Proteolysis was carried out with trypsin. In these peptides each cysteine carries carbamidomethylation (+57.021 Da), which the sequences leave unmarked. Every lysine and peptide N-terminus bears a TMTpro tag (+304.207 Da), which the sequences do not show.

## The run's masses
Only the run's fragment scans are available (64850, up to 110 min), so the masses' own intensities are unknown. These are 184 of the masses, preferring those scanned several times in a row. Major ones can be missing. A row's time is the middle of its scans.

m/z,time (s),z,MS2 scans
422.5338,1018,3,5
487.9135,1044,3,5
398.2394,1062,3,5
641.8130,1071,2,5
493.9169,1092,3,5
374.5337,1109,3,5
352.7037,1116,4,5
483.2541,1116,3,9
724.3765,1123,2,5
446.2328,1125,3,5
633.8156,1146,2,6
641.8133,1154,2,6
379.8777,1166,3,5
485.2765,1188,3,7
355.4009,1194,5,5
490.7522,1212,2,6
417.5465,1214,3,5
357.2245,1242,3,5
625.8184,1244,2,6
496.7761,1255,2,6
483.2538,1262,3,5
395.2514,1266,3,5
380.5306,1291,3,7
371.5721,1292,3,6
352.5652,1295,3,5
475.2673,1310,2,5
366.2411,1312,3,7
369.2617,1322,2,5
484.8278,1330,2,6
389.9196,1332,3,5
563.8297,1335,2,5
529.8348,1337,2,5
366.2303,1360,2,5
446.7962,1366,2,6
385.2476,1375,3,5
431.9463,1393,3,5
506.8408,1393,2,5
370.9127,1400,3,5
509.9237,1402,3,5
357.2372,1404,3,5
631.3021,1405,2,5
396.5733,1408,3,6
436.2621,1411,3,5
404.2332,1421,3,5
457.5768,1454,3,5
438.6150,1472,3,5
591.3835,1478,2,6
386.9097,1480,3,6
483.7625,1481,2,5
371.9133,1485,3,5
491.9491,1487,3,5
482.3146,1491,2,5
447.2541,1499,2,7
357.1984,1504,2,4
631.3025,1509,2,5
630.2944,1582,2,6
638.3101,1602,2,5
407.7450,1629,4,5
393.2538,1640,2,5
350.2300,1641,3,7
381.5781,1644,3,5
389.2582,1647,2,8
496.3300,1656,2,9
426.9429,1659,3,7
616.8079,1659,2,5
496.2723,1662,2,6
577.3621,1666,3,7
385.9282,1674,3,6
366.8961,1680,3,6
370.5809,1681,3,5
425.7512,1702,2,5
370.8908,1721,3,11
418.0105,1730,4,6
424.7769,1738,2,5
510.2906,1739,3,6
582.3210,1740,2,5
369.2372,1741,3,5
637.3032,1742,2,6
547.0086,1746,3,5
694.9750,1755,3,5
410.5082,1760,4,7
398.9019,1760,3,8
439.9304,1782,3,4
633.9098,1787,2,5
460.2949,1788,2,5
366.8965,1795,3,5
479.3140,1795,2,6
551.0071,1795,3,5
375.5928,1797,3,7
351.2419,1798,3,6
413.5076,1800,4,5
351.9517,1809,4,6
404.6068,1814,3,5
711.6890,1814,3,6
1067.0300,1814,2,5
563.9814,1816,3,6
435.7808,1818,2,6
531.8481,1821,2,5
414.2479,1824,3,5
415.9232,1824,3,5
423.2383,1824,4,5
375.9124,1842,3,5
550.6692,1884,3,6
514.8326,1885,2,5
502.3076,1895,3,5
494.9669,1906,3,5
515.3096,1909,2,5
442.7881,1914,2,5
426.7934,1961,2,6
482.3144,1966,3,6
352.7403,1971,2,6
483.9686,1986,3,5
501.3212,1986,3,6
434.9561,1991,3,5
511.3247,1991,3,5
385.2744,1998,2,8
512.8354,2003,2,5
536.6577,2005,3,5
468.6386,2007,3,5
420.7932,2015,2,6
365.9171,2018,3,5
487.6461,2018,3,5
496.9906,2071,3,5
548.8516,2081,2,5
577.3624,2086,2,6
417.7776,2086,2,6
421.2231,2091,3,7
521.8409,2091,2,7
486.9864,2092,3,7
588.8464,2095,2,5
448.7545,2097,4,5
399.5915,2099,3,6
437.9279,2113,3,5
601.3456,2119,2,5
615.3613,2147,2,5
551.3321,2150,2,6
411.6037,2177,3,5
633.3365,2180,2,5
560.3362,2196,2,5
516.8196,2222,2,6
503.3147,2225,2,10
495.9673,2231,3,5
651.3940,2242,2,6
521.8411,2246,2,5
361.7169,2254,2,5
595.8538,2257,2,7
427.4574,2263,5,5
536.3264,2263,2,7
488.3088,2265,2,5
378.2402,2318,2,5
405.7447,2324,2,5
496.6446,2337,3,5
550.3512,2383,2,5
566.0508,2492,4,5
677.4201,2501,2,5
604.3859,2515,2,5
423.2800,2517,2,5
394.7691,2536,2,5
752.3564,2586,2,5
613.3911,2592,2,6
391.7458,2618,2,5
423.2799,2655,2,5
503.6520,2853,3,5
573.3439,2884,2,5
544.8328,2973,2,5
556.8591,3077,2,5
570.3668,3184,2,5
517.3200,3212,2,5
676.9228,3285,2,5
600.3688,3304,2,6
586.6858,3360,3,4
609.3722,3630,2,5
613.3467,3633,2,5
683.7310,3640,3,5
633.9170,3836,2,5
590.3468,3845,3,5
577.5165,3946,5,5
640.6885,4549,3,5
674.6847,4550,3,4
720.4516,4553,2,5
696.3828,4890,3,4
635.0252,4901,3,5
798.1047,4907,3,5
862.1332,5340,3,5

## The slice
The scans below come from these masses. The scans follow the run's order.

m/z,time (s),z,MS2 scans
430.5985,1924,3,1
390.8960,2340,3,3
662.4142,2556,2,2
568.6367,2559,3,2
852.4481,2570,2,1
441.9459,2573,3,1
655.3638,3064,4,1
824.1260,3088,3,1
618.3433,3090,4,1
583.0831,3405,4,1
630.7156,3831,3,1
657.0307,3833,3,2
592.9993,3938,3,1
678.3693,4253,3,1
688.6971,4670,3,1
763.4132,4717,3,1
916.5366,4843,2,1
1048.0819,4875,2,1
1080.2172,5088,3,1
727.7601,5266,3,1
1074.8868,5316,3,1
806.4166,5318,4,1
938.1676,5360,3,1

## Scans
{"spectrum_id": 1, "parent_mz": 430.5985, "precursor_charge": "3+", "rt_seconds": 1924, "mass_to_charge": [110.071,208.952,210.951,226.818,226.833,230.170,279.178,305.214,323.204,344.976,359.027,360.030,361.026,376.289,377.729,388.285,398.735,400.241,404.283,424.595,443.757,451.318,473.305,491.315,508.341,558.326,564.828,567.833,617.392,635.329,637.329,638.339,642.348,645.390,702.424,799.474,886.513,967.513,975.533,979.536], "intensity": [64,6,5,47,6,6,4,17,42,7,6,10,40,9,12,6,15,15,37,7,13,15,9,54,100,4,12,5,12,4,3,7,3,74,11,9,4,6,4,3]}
Assigned peaks: 451.32 y1+ +K, 508.34 y2+ +G, 323.20 y3++ +H, 702.42 y4+ +G, 799.47 y5+ +P, 400.24 y5++, 886.51 y6+ +S, 443.76 y6++, 404.28 b1+ +V, 491.32 b2+ +S, 645.39 b4+ +PG, 473.31 b2-H2O+, 376.29 a1+, 617.39 a4+, 424.60 precursor-H2O+++, 110.07 H immonium, 305.21 cleaved tag
ID: VSPGHGK - 99%

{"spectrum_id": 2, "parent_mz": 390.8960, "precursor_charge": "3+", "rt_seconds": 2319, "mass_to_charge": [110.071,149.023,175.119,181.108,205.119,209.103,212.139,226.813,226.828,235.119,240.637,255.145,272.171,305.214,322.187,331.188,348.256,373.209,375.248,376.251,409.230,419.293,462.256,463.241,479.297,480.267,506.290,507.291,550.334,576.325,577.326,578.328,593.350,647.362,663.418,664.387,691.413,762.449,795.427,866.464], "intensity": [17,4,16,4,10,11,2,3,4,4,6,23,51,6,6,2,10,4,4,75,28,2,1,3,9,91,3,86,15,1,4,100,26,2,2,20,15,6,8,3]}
Assigned peaks: 175.12 y1+ +R, 272.17 y2+ +P, 409.23 y3+ +H, 205.12 y3++, 480.27 y4+ +A, 240.64 y4++, 593.35 y5+ +I, 664.39 y6+ +A, 795.43 y7+ +M, 376.25 b1+ +A, 507.29 b2+ +M, 578.33 b3+ +A, 691.41 b4+ +I, 762.45 b5+ +A, 255.15 y2-NH3+, 462.26 y4-H2O+, 463.24 y4-NH3+, 576.33 y5-NH3+, 647.36 y6-NH3+, 348.26 a1+, 479.30 a2+, 550.33 a3+, 663.42 a4+, 181.11 internal AH-CO, 209.10 internal AH, 235.12 internal HP, 322.19 internal IAH, 110.07 H immonium, 305.21 cleaved tag
ID: AMAIAHPR - 50% / AMALAHPR - 50%

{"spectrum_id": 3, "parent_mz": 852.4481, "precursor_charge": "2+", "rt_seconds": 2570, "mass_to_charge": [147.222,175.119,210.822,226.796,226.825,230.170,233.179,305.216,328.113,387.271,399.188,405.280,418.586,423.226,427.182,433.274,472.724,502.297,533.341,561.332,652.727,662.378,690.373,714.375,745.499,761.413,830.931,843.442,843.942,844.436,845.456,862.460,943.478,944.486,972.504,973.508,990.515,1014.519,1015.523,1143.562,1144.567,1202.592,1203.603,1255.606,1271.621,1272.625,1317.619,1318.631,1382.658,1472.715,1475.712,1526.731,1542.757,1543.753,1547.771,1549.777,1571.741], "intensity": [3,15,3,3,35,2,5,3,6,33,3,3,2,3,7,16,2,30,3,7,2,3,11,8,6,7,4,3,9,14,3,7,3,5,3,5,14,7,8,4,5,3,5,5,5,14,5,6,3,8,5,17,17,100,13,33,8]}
Assigned peaks: 175.12 y1+ +R, 387.27 y3+ +VI, 502.30 y4+ +D, 714.38 y6+ +PD, 943.48 y8+ +TQ, 1014.52 y9+ +A, 1143.56 y10+ +E, 1271.62 y11+ +Q, 433.27 b1+ +Q, 561.33 b2+ +Q, 690.37 b3+ +E, 761.41 b4+ +A, 862.46 b5+ +T, 990.52 b6+ +Q, 1202.59 b8+ +PD, 1317.62 b9+ +D, 972.50 b6-H2O+, 405.28 a1+, 533.34 a2+, 662.38 a3+, 843.44 precursor-H2O++, 328.11 internal PDD, 427.18 internal PDDV, 305.22 cleaved tag, 1015.52 y9+ isotope, 1144.57 y10+ isotope, 1203.60 b8+ isotope, 1318.63 b9+ isotope
ID: QQEATQPDDVIR - 99%

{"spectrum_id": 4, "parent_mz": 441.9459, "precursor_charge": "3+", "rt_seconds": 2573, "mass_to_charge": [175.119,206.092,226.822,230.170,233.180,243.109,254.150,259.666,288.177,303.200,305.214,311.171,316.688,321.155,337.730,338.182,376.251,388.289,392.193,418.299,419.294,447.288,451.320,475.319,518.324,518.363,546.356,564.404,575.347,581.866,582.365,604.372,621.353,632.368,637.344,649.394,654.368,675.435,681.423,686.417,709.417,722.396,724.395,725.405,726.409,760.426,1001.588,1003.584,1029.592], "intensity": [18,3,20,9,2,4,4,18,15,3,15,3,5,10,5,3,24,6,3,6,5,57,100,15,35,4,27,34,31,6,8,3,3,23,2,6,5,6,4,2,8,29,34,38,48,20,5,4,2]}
Assigned peaks: 451.32 y1+ +K, 564.40 y2+ +L, 376.25 b1+ +A, 447.29 b2+ +A, 518.32 b3+ +A, 575.35 b4+ +G, 632.37 b5+ +G, 760.43 b6+ +Q, 675.44 y3-NH3+, 419.29 a2+, 604.37 a5+, 243.11 internal GGQ, 305.21 cleaved tag
ID: AAAGGQLK - 99%

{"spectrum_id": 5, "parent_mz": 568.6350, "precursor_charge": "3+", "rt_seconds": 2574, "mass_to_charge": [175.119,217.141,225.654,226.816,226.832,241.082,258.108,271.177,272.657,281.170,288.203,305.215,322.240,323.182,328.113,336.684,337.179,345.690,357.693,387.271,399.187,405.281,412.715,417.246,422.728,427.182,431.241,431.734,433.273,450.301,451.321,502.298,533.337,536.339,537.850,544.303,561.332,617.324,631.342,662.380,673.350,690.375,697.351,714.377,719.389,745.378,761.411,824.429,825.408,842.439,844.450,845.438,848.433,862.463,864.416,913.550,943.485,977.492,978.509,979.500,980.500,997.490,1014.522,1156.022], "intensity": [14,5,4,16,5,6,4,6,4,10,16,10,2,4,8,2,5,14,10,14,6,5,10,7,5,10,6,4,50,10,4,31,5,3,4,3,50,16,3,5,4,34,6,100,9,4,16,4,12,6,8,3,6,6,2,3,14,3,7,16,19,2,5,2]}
The same neutral mass as scan 3, in a different charge state and at about the same time. Shared peaks include scan 3's b4+, b5+, y1+, y3+, y4+, y6+, y8+ and y9+.
Assigned peaks: 175.12 y1+ +R, 288.20 y2+ +I, 387.27 y3+ +V, 502.30 y4+ +D, 617.32 y5+ +D, 714.38 y6+ +P, 357.69 y6++, 842.44 y7+ +Q, 943.49 y8+ +T, 1014.52 y9+ +A, 433.27 b1+ +Q, 561.33 b2+ +Q, 690.38 b3+ +E, 761.41 b4+ +A, 862.46 b5+ +T, 271.18 y2-NH3+, 697.35 y6-NH3+, 824.43 y7-H2O+, 825.41 y7-NH3+, 412.72 y7-H2O++, 997.49 y9-NH3+, 544.30 b2-NH3+, 673.35 b3-NH3+, 844.45 b5-H2O+, 845.44 b5-NH3+, 405.28 a1+, 533.34 a2+, 662.38 a3+, 258.11 internal QE, 328.11 internal PDD, 427.18 internal PDDV, 305.22 cleaved tag
ID: QQEATQPDDVIR - 99%
Likely also present: AEVDEIR (2+), giving 417.25 y3+, 631.34 y5+, 719.39 b4+, 848.43 b5+

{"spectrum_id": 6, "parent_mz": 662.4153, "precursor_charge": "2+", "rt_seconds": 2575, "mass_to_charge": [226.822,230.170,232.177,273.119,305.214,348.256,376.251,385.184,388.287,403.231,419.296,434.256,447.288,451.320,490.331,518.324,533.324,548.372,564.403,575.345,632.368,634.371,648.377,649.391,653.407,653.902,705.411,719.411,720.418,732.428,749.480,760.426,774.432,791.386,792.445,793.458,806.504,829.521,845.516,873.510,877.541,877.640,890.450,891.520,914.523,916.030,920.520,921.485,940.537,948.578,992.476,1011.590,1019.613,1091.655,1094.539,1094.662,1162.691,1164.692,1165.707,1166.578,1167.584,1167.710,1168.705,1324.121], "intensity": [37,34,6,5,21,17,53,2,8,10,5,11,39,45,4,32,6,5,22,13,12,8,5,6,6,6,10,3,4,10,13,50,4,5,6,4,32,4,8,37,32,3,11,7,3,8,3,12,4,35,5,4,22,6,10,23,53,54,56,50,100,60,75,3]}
Same neutral mass as scan 4, at another charge and at about the same time. The peaks in common include that scan's b1+, b2+, b3+, b4+, b5+, b6+, y1+ and y2+.
Assigned peaks: 451.32 y1+ +K, 564.40 y2+ +L, 749.48 y4+ +GQ, 806.50 y5+ +G, 877.54 y6+ +A, 948.58 y7+ +A, 376.25 b1+ +A, 447.29 b2+ +A, 518.32 b3+ +A, 575.35 b4+ +G, 632.37 b5+ +G, 760.43 b6+ +Q, 873.51 b7+ +L, 348.26 a1+, 419.30 a2+, 490.33 a3+, 732.43 a6+, 845.52 a7+, 653.41 precursor-H2O++, 653.90 precursor-NH3++, 305.21 cleaved tag
ID: AAAGGQLK - 99%
Likely also present: EVTASEIDR (2+), giving 403.23 y3+, 533.32 b2+, 634.37 b3+, 705.41 b4+, 791.39 y7+, 792.45 b5+, 890.45 y8+, 921.49 b6+

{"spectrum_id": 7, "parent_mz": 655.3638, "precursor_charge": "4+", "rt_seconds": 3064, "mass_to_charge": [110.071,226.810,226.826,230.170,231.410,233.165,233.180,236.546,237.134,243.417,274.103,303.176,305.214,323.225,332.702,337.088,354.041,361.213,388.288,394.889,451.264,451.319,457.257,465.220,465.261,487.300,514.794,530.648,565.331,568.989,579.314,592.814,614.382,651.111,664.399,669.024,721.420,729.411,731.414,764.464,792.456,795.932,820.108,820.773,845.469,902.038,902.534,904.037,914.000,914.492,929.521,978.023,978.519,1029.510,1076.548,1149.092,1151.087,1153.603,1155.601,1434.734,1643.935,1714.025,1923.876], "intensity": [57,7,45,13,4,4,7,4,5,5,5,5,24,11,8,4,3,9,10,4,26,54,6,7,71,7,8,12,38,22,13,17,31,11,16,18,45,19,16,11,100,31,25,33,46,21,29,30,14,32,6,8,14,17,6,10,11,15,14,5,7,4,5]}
Assigned peaks: 451.32 y1+ +K, 614.38 y2+ +Y, 729.41 y3+ +D, 914.49 y5+ +GQ, 1029.51 y6+ +D, 731.41 y7++ +K, 795.93 y8++ +E, 845.47 y9++ +V, 914.00 y10++ +H, 978.02 y12++ +GA, 565.33 b2+ +PY, 664.40 b3+ +V, 721.42 b4+ +G, 792.46 b5+ +A, 929.52 b6+ +H, 465.26 b6++, 514.79 b7++ +V, 579.31 b8++ +E, 530.65 b9+++ +K, 568.99 b10+++ +D, 669.02 b13+++ +GQD, 764.46 a5+, 651.11 precursor-NH3++++, 237.13 internal HV, 110.07 H immonium, 305.21 cleaved tag, 978.52 y12++ isotope
ID: PYVGAHVEKDGQDYK - 99%

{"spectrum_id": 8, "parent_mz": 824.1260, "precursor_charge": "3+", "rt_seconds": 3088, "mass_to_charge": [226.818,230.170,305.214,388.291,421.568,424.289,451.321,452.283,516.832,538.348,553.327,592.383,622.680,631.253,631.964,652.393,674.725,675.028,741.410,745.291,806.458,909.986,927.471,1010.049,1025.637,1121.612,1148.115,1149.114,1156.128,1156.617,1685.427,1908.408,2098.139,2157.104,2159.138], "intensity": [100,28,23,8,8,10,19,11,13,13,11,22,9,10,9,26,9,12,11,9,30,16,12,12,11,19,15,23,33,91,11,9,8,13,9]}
Assigned peaks: 451.32 y1+ +K, 538.35 y2+ +S, 652.39 y3+ +N, 592.38 y5++ +KV, 1010.05 y14++, 452.28 b1+ +F, 553.33 b2+ +T, 741.41 b4+ +ST, 927.47 b6+ +GE, 909.99 b12++, 424.29 a1+, 305.21 cleaved tag
ID: FTSTGESASDKVNSK - 99%

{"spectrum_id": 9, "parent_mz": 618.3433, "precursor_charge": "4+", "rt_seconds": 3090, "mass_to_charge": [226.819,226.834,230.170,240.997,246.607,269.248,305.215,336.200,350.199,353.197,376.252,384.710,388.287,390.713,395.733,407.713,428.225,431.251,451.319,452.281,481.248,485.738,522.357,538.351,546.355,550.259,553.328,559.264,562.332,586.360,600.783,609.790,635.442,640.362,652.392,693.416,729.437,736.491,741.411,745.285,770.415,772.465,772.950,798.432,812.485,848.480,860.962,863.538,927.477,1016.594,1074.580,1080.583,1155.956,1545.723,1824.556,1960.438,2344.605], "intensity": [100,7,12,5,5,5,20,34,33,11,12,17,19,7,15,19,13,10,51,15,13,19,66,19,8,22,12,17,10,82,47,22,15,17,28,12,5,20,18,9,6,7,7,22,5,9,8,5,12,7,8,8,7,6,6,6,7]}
Same neutral mass as scan 8, at another charge and at about the same time. The peaks in common include that scan's b1+, b2+, b4+, b6+, y1+, y2+ and y3+.
Assigned peaks: 451.32 y1+ +K, 538.35 y2+ +S, 652.39 y3+ +N, 693.42 y7++, 452.28 b1+ +F, 553.33 b2+ +T, 640.36 b3+ +S, 741.41 b4+ +T, 798.43 b5+ +G, 927.48 b6+ +E, 305.22 cleaved tag
ID: FTSTGESASDKVNSK - 99%

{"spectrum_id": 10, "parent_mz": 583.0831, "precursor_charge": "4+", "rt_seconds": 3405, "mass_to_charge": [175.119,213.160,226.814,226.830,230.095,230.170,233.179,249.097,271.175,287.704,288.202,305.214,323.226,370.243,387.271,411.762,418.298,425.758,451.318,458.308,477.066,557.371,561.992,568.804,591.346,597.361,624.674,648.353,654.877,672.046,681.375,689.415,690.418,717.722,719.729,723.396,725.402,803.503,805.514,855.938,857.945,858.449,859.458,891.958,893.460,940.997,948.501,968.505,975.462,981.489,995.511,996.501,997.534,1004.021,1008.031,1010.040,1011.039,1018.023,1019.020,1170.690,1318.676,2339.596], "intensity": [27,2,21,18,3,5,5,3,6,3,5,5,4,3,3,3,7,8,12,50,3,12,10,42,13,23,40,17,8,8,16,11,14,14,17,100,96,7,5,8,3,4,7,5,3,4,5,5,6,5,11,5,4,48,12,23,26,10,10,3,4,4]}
Assigned peaks: 175.12 y1+ +R, 288.20 y2+ +L, 387.27 y3+ +V, 458.31 y4+ +A, 597.36 y8++, 654.88 y9++ +D, 418.30 b1+ +I, 287.70 b2++ +R, 425.76 b4++ +FE, 568.80 b7++ +GND, 624.67 b11+++, 648.35 b12+++ +A, 681.38 b13+++ +V, 271.18 y2-NH3+, 370.24 y3-NH3+, 557.37 b2-NH3+, 305.21 cleaved tag
ID: IRFEGNDTSKDAVLR - 99%

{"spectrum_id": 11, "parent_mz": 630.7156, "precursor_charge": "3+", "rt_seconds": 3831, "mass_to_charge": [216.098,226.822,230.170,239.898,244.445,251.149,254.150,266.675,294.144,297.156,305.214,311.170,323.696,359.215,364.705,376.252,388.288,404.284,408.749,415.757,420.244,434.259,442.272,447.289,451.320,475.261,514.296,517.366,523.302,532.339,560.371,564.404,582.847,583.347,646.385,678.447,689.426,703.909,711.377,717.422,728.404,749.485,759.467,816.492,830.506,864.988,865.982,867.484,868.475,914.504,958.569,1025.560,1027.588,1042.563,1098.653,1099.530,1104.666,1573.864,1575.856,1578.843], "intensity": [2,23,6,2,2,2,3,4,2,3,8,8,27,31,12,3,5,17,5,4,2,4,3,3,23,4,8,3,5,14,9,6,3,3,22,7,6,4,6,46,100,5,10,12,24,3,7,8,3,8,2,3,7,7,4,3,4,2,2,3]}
Assigned peaks: 451.32 y1+ +K, 564.40 y2+ +L, 678.45 y3+ +N, 749.49 y4+ +A, 376.25 b1+ +A, 447.29 b2+ +A, 560.37 b3+ +L, 759.47 b5+ +AQ, 816.49 b6+ +G, 305.21 cleaved tag
ID: AALAQGPVEANLK - 90%

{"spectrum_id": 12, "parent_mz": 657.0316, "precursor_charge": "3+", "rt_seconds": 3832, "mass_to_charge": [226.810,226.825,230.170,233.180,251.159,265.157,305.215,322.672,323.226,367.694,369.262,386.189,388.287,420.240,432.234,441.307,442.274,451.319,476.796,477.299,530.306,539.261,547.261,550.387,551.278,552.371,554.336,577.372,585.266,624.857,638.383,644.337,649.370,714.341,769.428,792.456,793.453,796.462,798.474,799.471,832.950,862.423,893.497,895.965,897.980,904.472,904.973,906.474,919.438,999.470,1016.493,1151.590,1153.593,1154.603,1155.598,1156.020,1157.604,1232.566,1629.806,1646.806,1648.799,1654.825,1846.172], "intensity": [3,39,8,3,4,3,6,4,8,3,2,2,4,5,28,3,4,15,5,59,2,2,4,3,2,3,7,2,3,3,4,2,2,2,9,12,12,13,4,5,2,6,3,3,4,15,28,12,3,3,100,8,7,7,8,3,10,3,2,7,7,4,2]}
Assigned peaks: 432.23 y3+ +WAR, 547.26 y4+ +D, 862.42 y7+ +PAF, 919.44 y8+ +G, 1016.49 y9+ +P, 1232.57 y11+ +TD, 369.26 b1++ +K, 477.30 b3++ +TD, 554.34 b5++ +PG, 638.38 b7++ +PA, 769.43 b9++ +FD, 897.98 b11++ +WA, 999.47 y9-NH3+, 585.27 internal PGPAFD, 305.22 cleaved tag
ID: KTDPGPAFDWAR - 99%

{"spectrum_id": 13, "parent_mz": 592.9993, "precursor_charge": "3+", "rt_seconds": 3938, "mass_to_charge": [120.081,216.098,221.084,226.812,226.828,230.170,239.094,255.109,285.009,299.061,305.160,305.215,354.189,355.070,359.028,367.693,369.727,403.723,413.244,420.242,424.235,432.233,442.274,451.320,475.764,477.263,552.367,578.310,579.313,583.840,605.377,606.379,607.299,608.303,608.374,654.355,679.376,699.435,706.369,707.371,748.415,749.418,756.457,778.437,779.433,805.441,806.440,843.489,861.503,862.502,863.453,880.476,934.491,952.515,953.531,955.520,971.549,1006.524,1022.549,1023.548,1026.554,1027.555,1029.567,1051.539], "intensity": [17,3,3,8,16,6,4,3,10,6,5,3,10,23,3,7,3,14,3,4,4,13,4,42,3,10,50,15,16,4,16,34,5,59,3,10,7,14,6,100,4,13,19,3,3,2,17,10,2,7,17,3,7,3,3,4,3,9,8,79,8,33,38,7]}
Assigned peaks: 451.32 y1+ +K, 552.37 y2+ +T, 699.44 y3+ +F, 756.46 y4+ +G, 843.49 y5+ +S, 971.55 y7+ +GA, 679.38 y11++, 420.24 b1+ +D, 477.26 b2+ +G, 608.30 b3+ +M, 707.37 b4+ +V, 806.44 b5+ +V, 863.45 b6+ +G, 934.49 b7+ +A, 369.73 y4-H2O++, 413.24 y5-H2O++, 953.53 y7-H2O+, 216.10 internal GAS, 120.08 F immonium, 305.22 cleaved tag
ID: DGMVVGASGFTK - 99%
Likely also present: TGDIGLFR (2+), giving 578.31 b3+, 605.38 y5+, 748.42 b5+, 861.50 b6+

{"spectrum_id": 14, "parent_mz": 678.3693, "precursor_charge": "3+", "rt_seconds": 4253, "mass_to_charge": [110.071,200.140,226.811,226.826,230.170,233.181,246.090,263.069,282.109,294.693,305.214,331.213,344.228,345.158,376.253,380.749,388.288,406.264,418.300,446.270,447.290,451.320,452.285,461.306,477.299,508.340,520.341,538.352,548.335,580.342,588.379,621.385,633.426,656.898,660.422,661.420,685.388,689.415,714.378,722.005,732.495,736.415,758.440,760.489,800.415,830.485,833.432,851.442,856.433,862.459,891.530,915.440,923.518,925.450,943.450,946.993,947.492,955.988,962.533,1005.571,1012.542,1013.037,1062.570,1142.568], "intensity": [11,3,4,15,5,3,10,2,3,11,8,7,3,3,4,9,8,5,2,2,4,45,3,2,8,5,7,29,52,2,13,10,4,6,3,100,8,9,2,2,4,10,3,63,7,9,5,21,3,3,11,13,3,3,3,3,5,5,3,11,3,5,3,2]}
Assigned peaks: 451.32 y1+ +K, 538.35 y2+ +S, 685.39 y3+ +M[+15.9949], 800.42 y4+ +D, 915.44 y5+ +D, 1142.57 y7+ +NI, 406.26 b1+ +T, 477.30 b2+ +A, 548.34 b3+ +A, 661.42 b4+ +L, 760.49 b5+ +V, 891.53 b6+ +M, 1005.57 b7+ +N, 621.39 y3-CH4SO+, 736.42 y4-CH4SO+, 851.44 y5-CH4SO+, 520.34 a3+, 633.43 a4+, 732.50 a5+, 246.09 internal MN, 263.07 internal DM[+15.9949], 345.16 internal VMN, 305.21 cleaved tag
ID: TAALVMNIDDM[+15.9949]SK - 99%

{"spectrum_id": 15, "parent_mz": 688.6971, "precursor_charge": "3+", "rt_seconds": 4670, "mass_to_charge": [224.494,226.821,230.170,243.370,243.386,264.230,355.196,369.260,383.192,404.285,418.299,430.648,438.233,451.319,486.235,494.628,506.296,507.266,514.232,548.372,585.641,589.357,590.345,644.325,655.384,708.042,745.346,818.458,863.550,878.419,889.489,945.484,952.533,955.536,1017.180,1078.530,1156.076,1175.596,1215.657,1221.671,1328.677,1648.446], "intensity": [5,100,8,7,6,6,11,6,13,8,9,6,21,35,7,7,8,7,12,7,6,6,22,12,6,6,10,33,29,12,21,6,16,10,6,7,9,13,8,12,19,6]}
Assigned peaks: 507.27 y4+, 644.33 y5+ +H, 878.42 y7+ +SF, 1078.53 y9+ +TV, 1175.60 y10+ +P, 418.30 b1+ +L, 590.35 b3+ +GD, 818.46 b5+ +LD, 889.49 b6+ +A, 945.48 b15++
ID: LGDLDAPTVSFHFANR - 99%

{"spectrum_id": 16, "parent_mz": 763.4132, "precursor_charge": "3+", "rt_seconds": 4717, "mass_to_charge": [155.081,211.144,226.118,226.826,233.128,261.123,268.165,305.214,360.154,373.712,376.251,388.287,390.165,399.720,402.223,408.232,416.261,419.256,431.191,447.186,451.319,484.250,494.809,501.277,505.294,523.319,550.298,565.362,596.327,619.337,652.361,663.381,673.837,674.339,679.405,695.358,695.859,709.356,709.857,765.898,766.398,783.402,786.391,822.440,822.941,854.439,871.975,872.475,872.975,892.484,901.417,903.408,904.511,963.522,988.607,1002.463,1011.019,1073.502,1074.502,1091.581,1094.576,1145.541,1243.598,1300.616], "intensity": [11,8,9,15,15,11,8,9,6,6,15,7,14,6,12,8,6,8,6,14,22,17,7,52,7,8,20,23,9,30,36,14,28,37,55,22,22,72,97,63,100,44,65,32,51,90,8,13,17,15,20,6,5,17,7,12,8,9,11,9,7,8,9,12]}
Assigned peaks: 451.32 y1+ +K, 565.36 y2+ +N, 679.41 y3+ +N, 988.61 y6+ +PLV, 494.81 y6++, 376.25 b1+ +A, 523.32 b2+ +F, 652.36 b3+ +E, 783.40 b4+ +M, 854.44 b5+ +A, 1243.60 b8+ +PYE, 1300.62 b9+ +G, 268.17 internal GPL, 390.17 internal PYE, 447.19 internal PYEG, 305.21 cleaved tag
ID: AFEMAPYEGPLVNNK - 99%

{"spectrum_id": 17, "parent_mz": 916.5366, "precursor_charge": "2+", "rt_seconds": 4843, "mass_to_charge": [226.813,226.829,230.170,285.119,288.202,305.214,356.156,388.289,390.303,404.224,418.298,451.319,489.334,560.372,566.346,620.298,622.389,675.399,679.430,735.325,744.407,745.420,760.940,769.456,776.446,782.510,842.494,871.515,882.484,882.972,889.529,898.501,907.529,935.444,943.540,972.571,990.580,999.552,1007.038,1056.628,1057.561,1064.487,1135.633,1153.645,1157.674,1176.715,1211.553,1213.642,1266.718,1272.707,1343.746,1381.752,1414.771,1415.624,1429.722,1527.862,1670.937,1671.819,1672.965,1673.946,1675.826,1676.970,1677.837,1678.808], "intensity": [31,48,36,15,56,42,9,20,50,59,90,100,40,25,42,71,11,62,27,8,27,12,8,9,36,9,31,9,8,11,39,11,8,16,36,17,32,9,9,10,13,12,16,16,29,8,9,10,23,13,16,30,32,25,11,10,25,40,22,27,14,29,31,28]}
Assigned peaks: 451.32 y1+ +K, 566.35 y2+ +D, 679.43 y3+ +L, 842.49 y4+ +Y, 943.54 y5+ +T, 1056.63 y6+ +L, 1157.67 y7+ +T, 1272.71 y8+ +D, 1343.75 y9+ +A, 1414.77 y10+ +A, 418.30 b1+ +I, 489.33 b2+ +A, 560.37 b3+ +A, 675.40 b4+ +D, 776.45 b5+ +T, 889.53 b6+ +L, 990.58 b7+ +T, 1153.65 b8+ +Y, 1266.72 b9+ +L, 1381.75 b10+ +D, 871.52 b6-H2O+, 972.57 b7-H2O+, 1135.63 b8-H2O+, 390.30 a1+, 907.53 precursor-H2O++, 305.21 cleaved tag
ID: IAADTLTYLDK - 99%

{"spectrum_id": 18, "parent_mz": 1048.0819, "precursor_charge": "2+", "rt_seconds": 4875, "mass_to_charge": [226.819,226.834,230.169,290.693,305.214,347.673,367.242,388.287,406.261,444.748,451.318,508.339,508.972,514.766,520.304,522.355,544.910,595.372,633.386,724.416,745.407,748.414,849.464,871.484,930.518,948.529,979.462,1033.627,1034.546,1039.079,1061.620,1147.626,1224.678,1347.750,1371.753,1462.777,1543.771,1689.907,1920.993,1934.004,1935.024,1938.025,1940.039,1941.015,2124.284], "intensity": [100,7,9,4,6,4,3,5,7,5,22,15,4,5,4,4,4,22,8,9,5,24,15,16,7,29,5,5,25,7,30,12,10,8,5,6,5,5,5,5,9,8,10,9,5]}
Assigned peaks: 451.32 y1+ +K, 508.34 y2+ +G, 595.37 y3+ +S, 724.42 y4+ +E, 871.48 y5+ +F, 1034.55 y6+ +Y, 1147.63 y7+ +I, 1347.75 y9+ +TV, 1462.78 y10+ +D, 1689.91 y12+ +NL, 406.26 b1+ +T, 520.30 b2+ +N, 633.39 b3+ +L, 748.41 b4+ +D, 849.46 b5+ +T, 948.53 b6+ +V, 1061.62 b7+ +I, 1224.68 b8+ +Y, 1371.75 b9+ +F, 930.52 b6-H2O+, 1033.63 a7+, 1039.08 precursor-H2O++, 305.21 cleaved tag
ID: TNLDTVIYFESGK - 99%

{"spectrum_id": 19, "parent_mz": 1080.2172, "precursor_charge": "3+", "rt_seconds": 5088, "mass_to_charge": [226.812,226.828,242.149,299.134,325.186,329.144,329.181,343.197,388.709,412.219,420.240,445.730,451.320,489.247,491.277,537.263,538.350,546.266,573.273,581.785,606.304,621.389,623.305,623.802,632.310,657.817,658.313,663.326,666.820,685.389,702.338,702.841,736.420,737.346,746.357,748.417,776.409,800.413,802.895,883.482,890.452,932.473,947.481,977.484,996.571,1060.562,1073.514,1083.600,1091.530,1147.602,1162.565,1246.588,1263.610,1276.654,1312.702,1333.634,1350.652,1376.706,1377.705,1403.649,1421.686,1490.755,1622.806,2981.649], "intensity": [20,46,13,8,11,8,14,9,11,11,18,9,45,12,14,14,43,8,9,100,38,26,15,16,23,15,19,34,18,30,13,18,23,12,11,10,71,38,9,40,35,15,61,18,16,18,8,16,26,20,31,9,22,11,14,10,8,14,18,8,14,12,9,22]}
Assigned peaks: 451.32 y1+ +K, 538.35 y2+ +S, 685.39 y3+ +M[+15.9949], 343.20 y3++, 800.41 y4+ +D, 947.48 y5+ +F, 1060.56 y6+ +I, 1147.60 y7+ +S, 1376.71 y9+ +TQ, 420.24 b1+ +D, 491.28 b2+ +A, 606.30 b3+ +N[+0.9840], 663.33 b4+ +G, 776.41 b5+ +I, 890.45 b6+ +N, 977.48 b7+ +S, 1091.53 b8+ +N, 1162.57 b9+ +A, 1263.61 b10+ +T, 1350.65 b11+ +S, 1421.69 b12+ +A, 621.39 y3-CH4SO+, 736.42 y4-CH4SO+, 883.48 y5-CH4SO+, 996.57 y6-CH4SO+, 1083.60 y7-CH4SO+, 1312.70 y9-CH4SO+, 1073.51 b8-H2O+, 1246.59 b10-NH3+, 748.42 a5+, 242.15 internal LQ, 329.18 internal SLQ, 1377.71 y9+ isotope
ID: DAN[+0.9840]GINSNATSASLQLTQSIFDM[+15.9949]SK - 99%

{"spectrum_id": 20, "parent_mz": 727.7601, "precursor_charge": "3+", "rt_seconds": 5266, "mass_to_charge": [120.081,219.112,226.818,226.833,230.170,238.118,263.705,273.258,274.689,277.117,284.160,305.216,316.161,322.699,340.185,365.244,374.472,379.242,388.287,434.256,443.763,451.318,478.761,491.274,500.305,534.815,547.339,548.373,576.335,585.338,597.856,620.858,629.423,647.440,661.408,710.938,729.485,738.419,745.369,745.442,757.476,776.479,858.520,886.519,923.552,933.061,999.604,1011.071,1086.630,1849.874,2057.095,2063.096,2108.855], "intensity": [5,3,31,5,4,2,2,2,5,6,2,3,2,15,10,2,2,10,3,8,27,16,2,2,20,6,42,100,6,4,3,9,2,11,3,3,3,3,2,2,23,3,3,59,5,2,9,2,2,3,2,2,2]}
Assigned peaks: 451.32 y1+ +K, 548.37 y2+ +P, 274.69 y2++, 647.44 y3+ +V, 776.48 y4+ +E, 923.55 y5+ +F, 434.26 b1+ +E, 547.34 b2+ +I, 757.48 b4+ +PI, 886.52 b5+ +E, 999.60 b6+ +I, 1086.63 b7+ +S, 729.49 a4+, 858.52 a5+, 219.11 internal AF, 277.12 internal FE, 340.19 internal PIE, 120.08 F immonium, 305.22 cleaved tag
ID: EIPIEISTAFEVPK - 99%

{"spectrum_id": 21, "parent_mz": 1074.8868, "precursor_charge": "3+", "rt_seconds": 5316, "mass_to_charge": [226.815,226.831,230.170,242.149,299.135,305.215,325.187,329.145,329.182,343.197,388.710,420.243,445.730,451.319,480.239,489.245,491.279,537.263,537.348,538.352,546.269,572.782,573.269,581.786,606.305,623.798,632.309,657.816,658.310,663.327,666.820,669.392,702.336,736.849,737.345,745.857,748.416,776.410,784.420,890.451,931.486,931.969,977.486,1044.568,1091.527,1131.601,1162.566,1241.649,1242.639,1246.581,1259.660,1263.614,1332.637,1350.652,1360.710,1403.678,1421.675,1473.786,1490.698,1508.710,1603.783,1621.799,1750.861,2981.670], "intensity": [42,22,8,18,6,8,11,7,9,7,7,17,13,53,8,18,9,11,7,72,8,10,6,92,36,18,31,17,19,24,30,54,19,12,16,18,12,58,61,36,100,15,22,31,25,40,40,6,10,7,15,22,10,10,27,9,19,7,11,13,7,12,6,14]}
Compared with scan 19, this peptide measures about 15.99 Da lighter. The peaks in common include scan 19's b7+, b8+, b9+, b10+, b11+, b12+, y1+ and y2+. Shifted by that mass: that scan's y3+ to 669.39, y4+ to 784.42, y5+ to 931.49, y6+ to 1044.57, y7+ to 1131.60.
Assigned peaks: 451.32 y1+ +K, 538.35 y2+ +S, 669.39 y3+ +M, 784.42 y4+ +D, 931.49 y5+ +F, 1044.57 y6+ +I, 1131.60 y7+ +S, 1259.66 y8+ +Q, 1360.71 y9+ +T, 1473.79 y10+ +L, 420.24 b1+ +D, 491.28 b2+ +A, 606.31 b3+ +N[+0.9840], 663.33 b4+ +G, 776.41 b5+ +I, 890.45 b6+ +N, 977.49 b7+ +S, 1091.53 b8+ +N, 1162.57 b9+ +A, 1263.61 b10+ +T, 1350.65 b11+ +S, 1421.68 b12+ +A, 1508.71 b13+ +S, 1621.80 b14+ +L, 1241.65 y8-H2O+, 1242.64 y8-NH3+, 1246.58 b10-NH3+, 1332.64 b11-H2O+, 1403.68 b12-H2O+, 1490.70 b13-H2O+, 1603.78 b14-H2O+, 748.42 a5+, 242.15 internal LQ, 325.19 internal QLT-H2O, 329.18 internal SLQ, 343.20 internal QLT, 305.22 cleaved tag
ID: DAN[+0.9840]GINSNATSASLQLTQSIFDMSK - 99%

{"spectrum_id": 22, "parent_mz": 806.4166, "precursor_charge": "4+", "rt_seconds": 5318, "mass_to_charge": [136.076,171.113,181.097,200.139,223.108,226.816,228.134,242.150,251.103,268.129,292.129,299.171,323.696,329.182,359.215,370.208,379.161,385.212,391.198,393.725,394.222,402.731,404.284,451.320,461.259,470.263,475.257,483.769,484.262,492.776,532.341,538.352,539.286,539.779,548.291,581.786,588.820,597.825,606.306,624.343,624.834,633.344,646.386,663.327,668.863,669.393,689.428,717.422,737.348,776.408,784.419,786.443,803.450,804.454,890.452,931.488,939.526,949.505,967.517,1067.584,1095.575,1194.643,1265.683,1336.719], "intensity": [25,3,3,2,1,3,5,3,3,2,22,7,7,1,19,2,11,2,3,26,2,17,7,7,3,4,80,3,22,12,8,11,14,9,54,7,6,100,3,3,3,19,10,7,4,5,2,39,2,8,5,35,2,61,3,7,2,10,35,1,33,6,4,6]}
Same neutral mass as scan 21, at another charge and at about the same time. The peaks in common include scan 21's b4+, b5+, b6+, y1+, y2+, y3+, y4+ and y5+.
Assigned peaks: 451.32 y1+ +K, 538.35 y2+ +S, 669.39 y3+ +M, 784.42 y4+ +D, 931.49 y5+ +F, 606.31 b3+ +DAN[+0.9840], 663.33 b4+ +G, 776.41 b5+ +I, 890.45 b6+ +N
ID: DAN[+0.9840]GINSNATSASLQLTQSIFDMSK - 85%

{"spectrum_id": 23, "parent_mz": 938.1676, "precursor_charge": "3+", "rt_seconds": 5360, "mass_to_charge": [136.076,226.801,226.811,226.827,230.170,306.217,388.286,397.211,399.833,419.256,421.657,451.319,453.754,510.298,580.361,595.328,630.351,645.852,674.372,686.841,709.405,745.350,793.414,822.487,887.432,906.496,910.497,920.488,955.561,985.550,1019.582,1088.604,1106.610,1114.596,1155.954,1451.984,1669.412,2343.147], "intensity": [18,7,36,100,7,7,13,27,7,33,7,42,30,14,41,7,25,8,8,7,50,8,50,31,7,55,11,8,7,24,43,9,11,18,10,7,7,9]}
Assigned peaks: 451.32 y1+ +K, 580.36 y2+ +E, 709.41 y3+ +E, 822.49 y4+ +L, 985.55 y5+ +Y, 1114.60 y6+ +E, 419.26 b1+ +N, 630.35 b3+ +PN, 793.41 b4+ +Y, 906.50 b5+ +L, 1019.58 b6+ +I, 1106.61 b7+ +S, 1088.60 b7-H2O+, 136.08 Y immonium
ID: NPNYLISTTGGYLEYLEEK - 99%

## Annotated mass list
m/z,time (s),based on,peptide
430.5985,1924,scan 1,VSPGHGK
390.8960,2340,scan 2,AMAIAHPR (I or L uncertain)
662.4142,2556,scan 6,AAAGGQLK
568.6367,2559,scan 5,QQEATQPDDVIR
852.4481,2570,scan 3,QQEATQPDDVIR
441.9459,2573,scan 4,AAAGGQLK
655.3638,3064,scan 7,PYVGAHVEKDGQDYK
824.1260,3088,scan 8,FTSTGESASDKVNSK
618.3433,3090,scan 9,FTSTGESASDKVNSK
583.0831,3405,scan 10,IRFEGNDTSKDAVLR
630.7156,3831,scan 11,AALAQGPVEANLK
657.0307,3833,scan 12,KTDPGPAFDWAR
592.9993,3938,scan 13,DGMVVGASGFTK
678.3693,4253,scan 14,TAALVMNIDDM[+15.9949]SK
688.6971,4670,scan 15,LGDLDAPTVSFHFANR
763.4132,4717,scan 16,AFEMAPYEGPLVNNK
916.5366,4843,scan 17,IAADTLTYLDK
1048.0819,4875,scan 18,TNLDTVIYFESGK
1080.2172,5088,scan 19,DAN[+0.9840]GINSNATSASLQLTQSIFDM[+15.9949]SK
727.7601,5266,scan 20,EIPIEISTAFEVPK
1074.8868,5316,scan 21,DAN[+0.9840]GINSNATSASLQLTQSIFDMSK
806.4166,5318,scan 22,DAN[+0.9840]GINSNATSASLQLTQSIFDMSK
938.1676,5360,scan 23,NPNYLISTTGGYLEYLEEK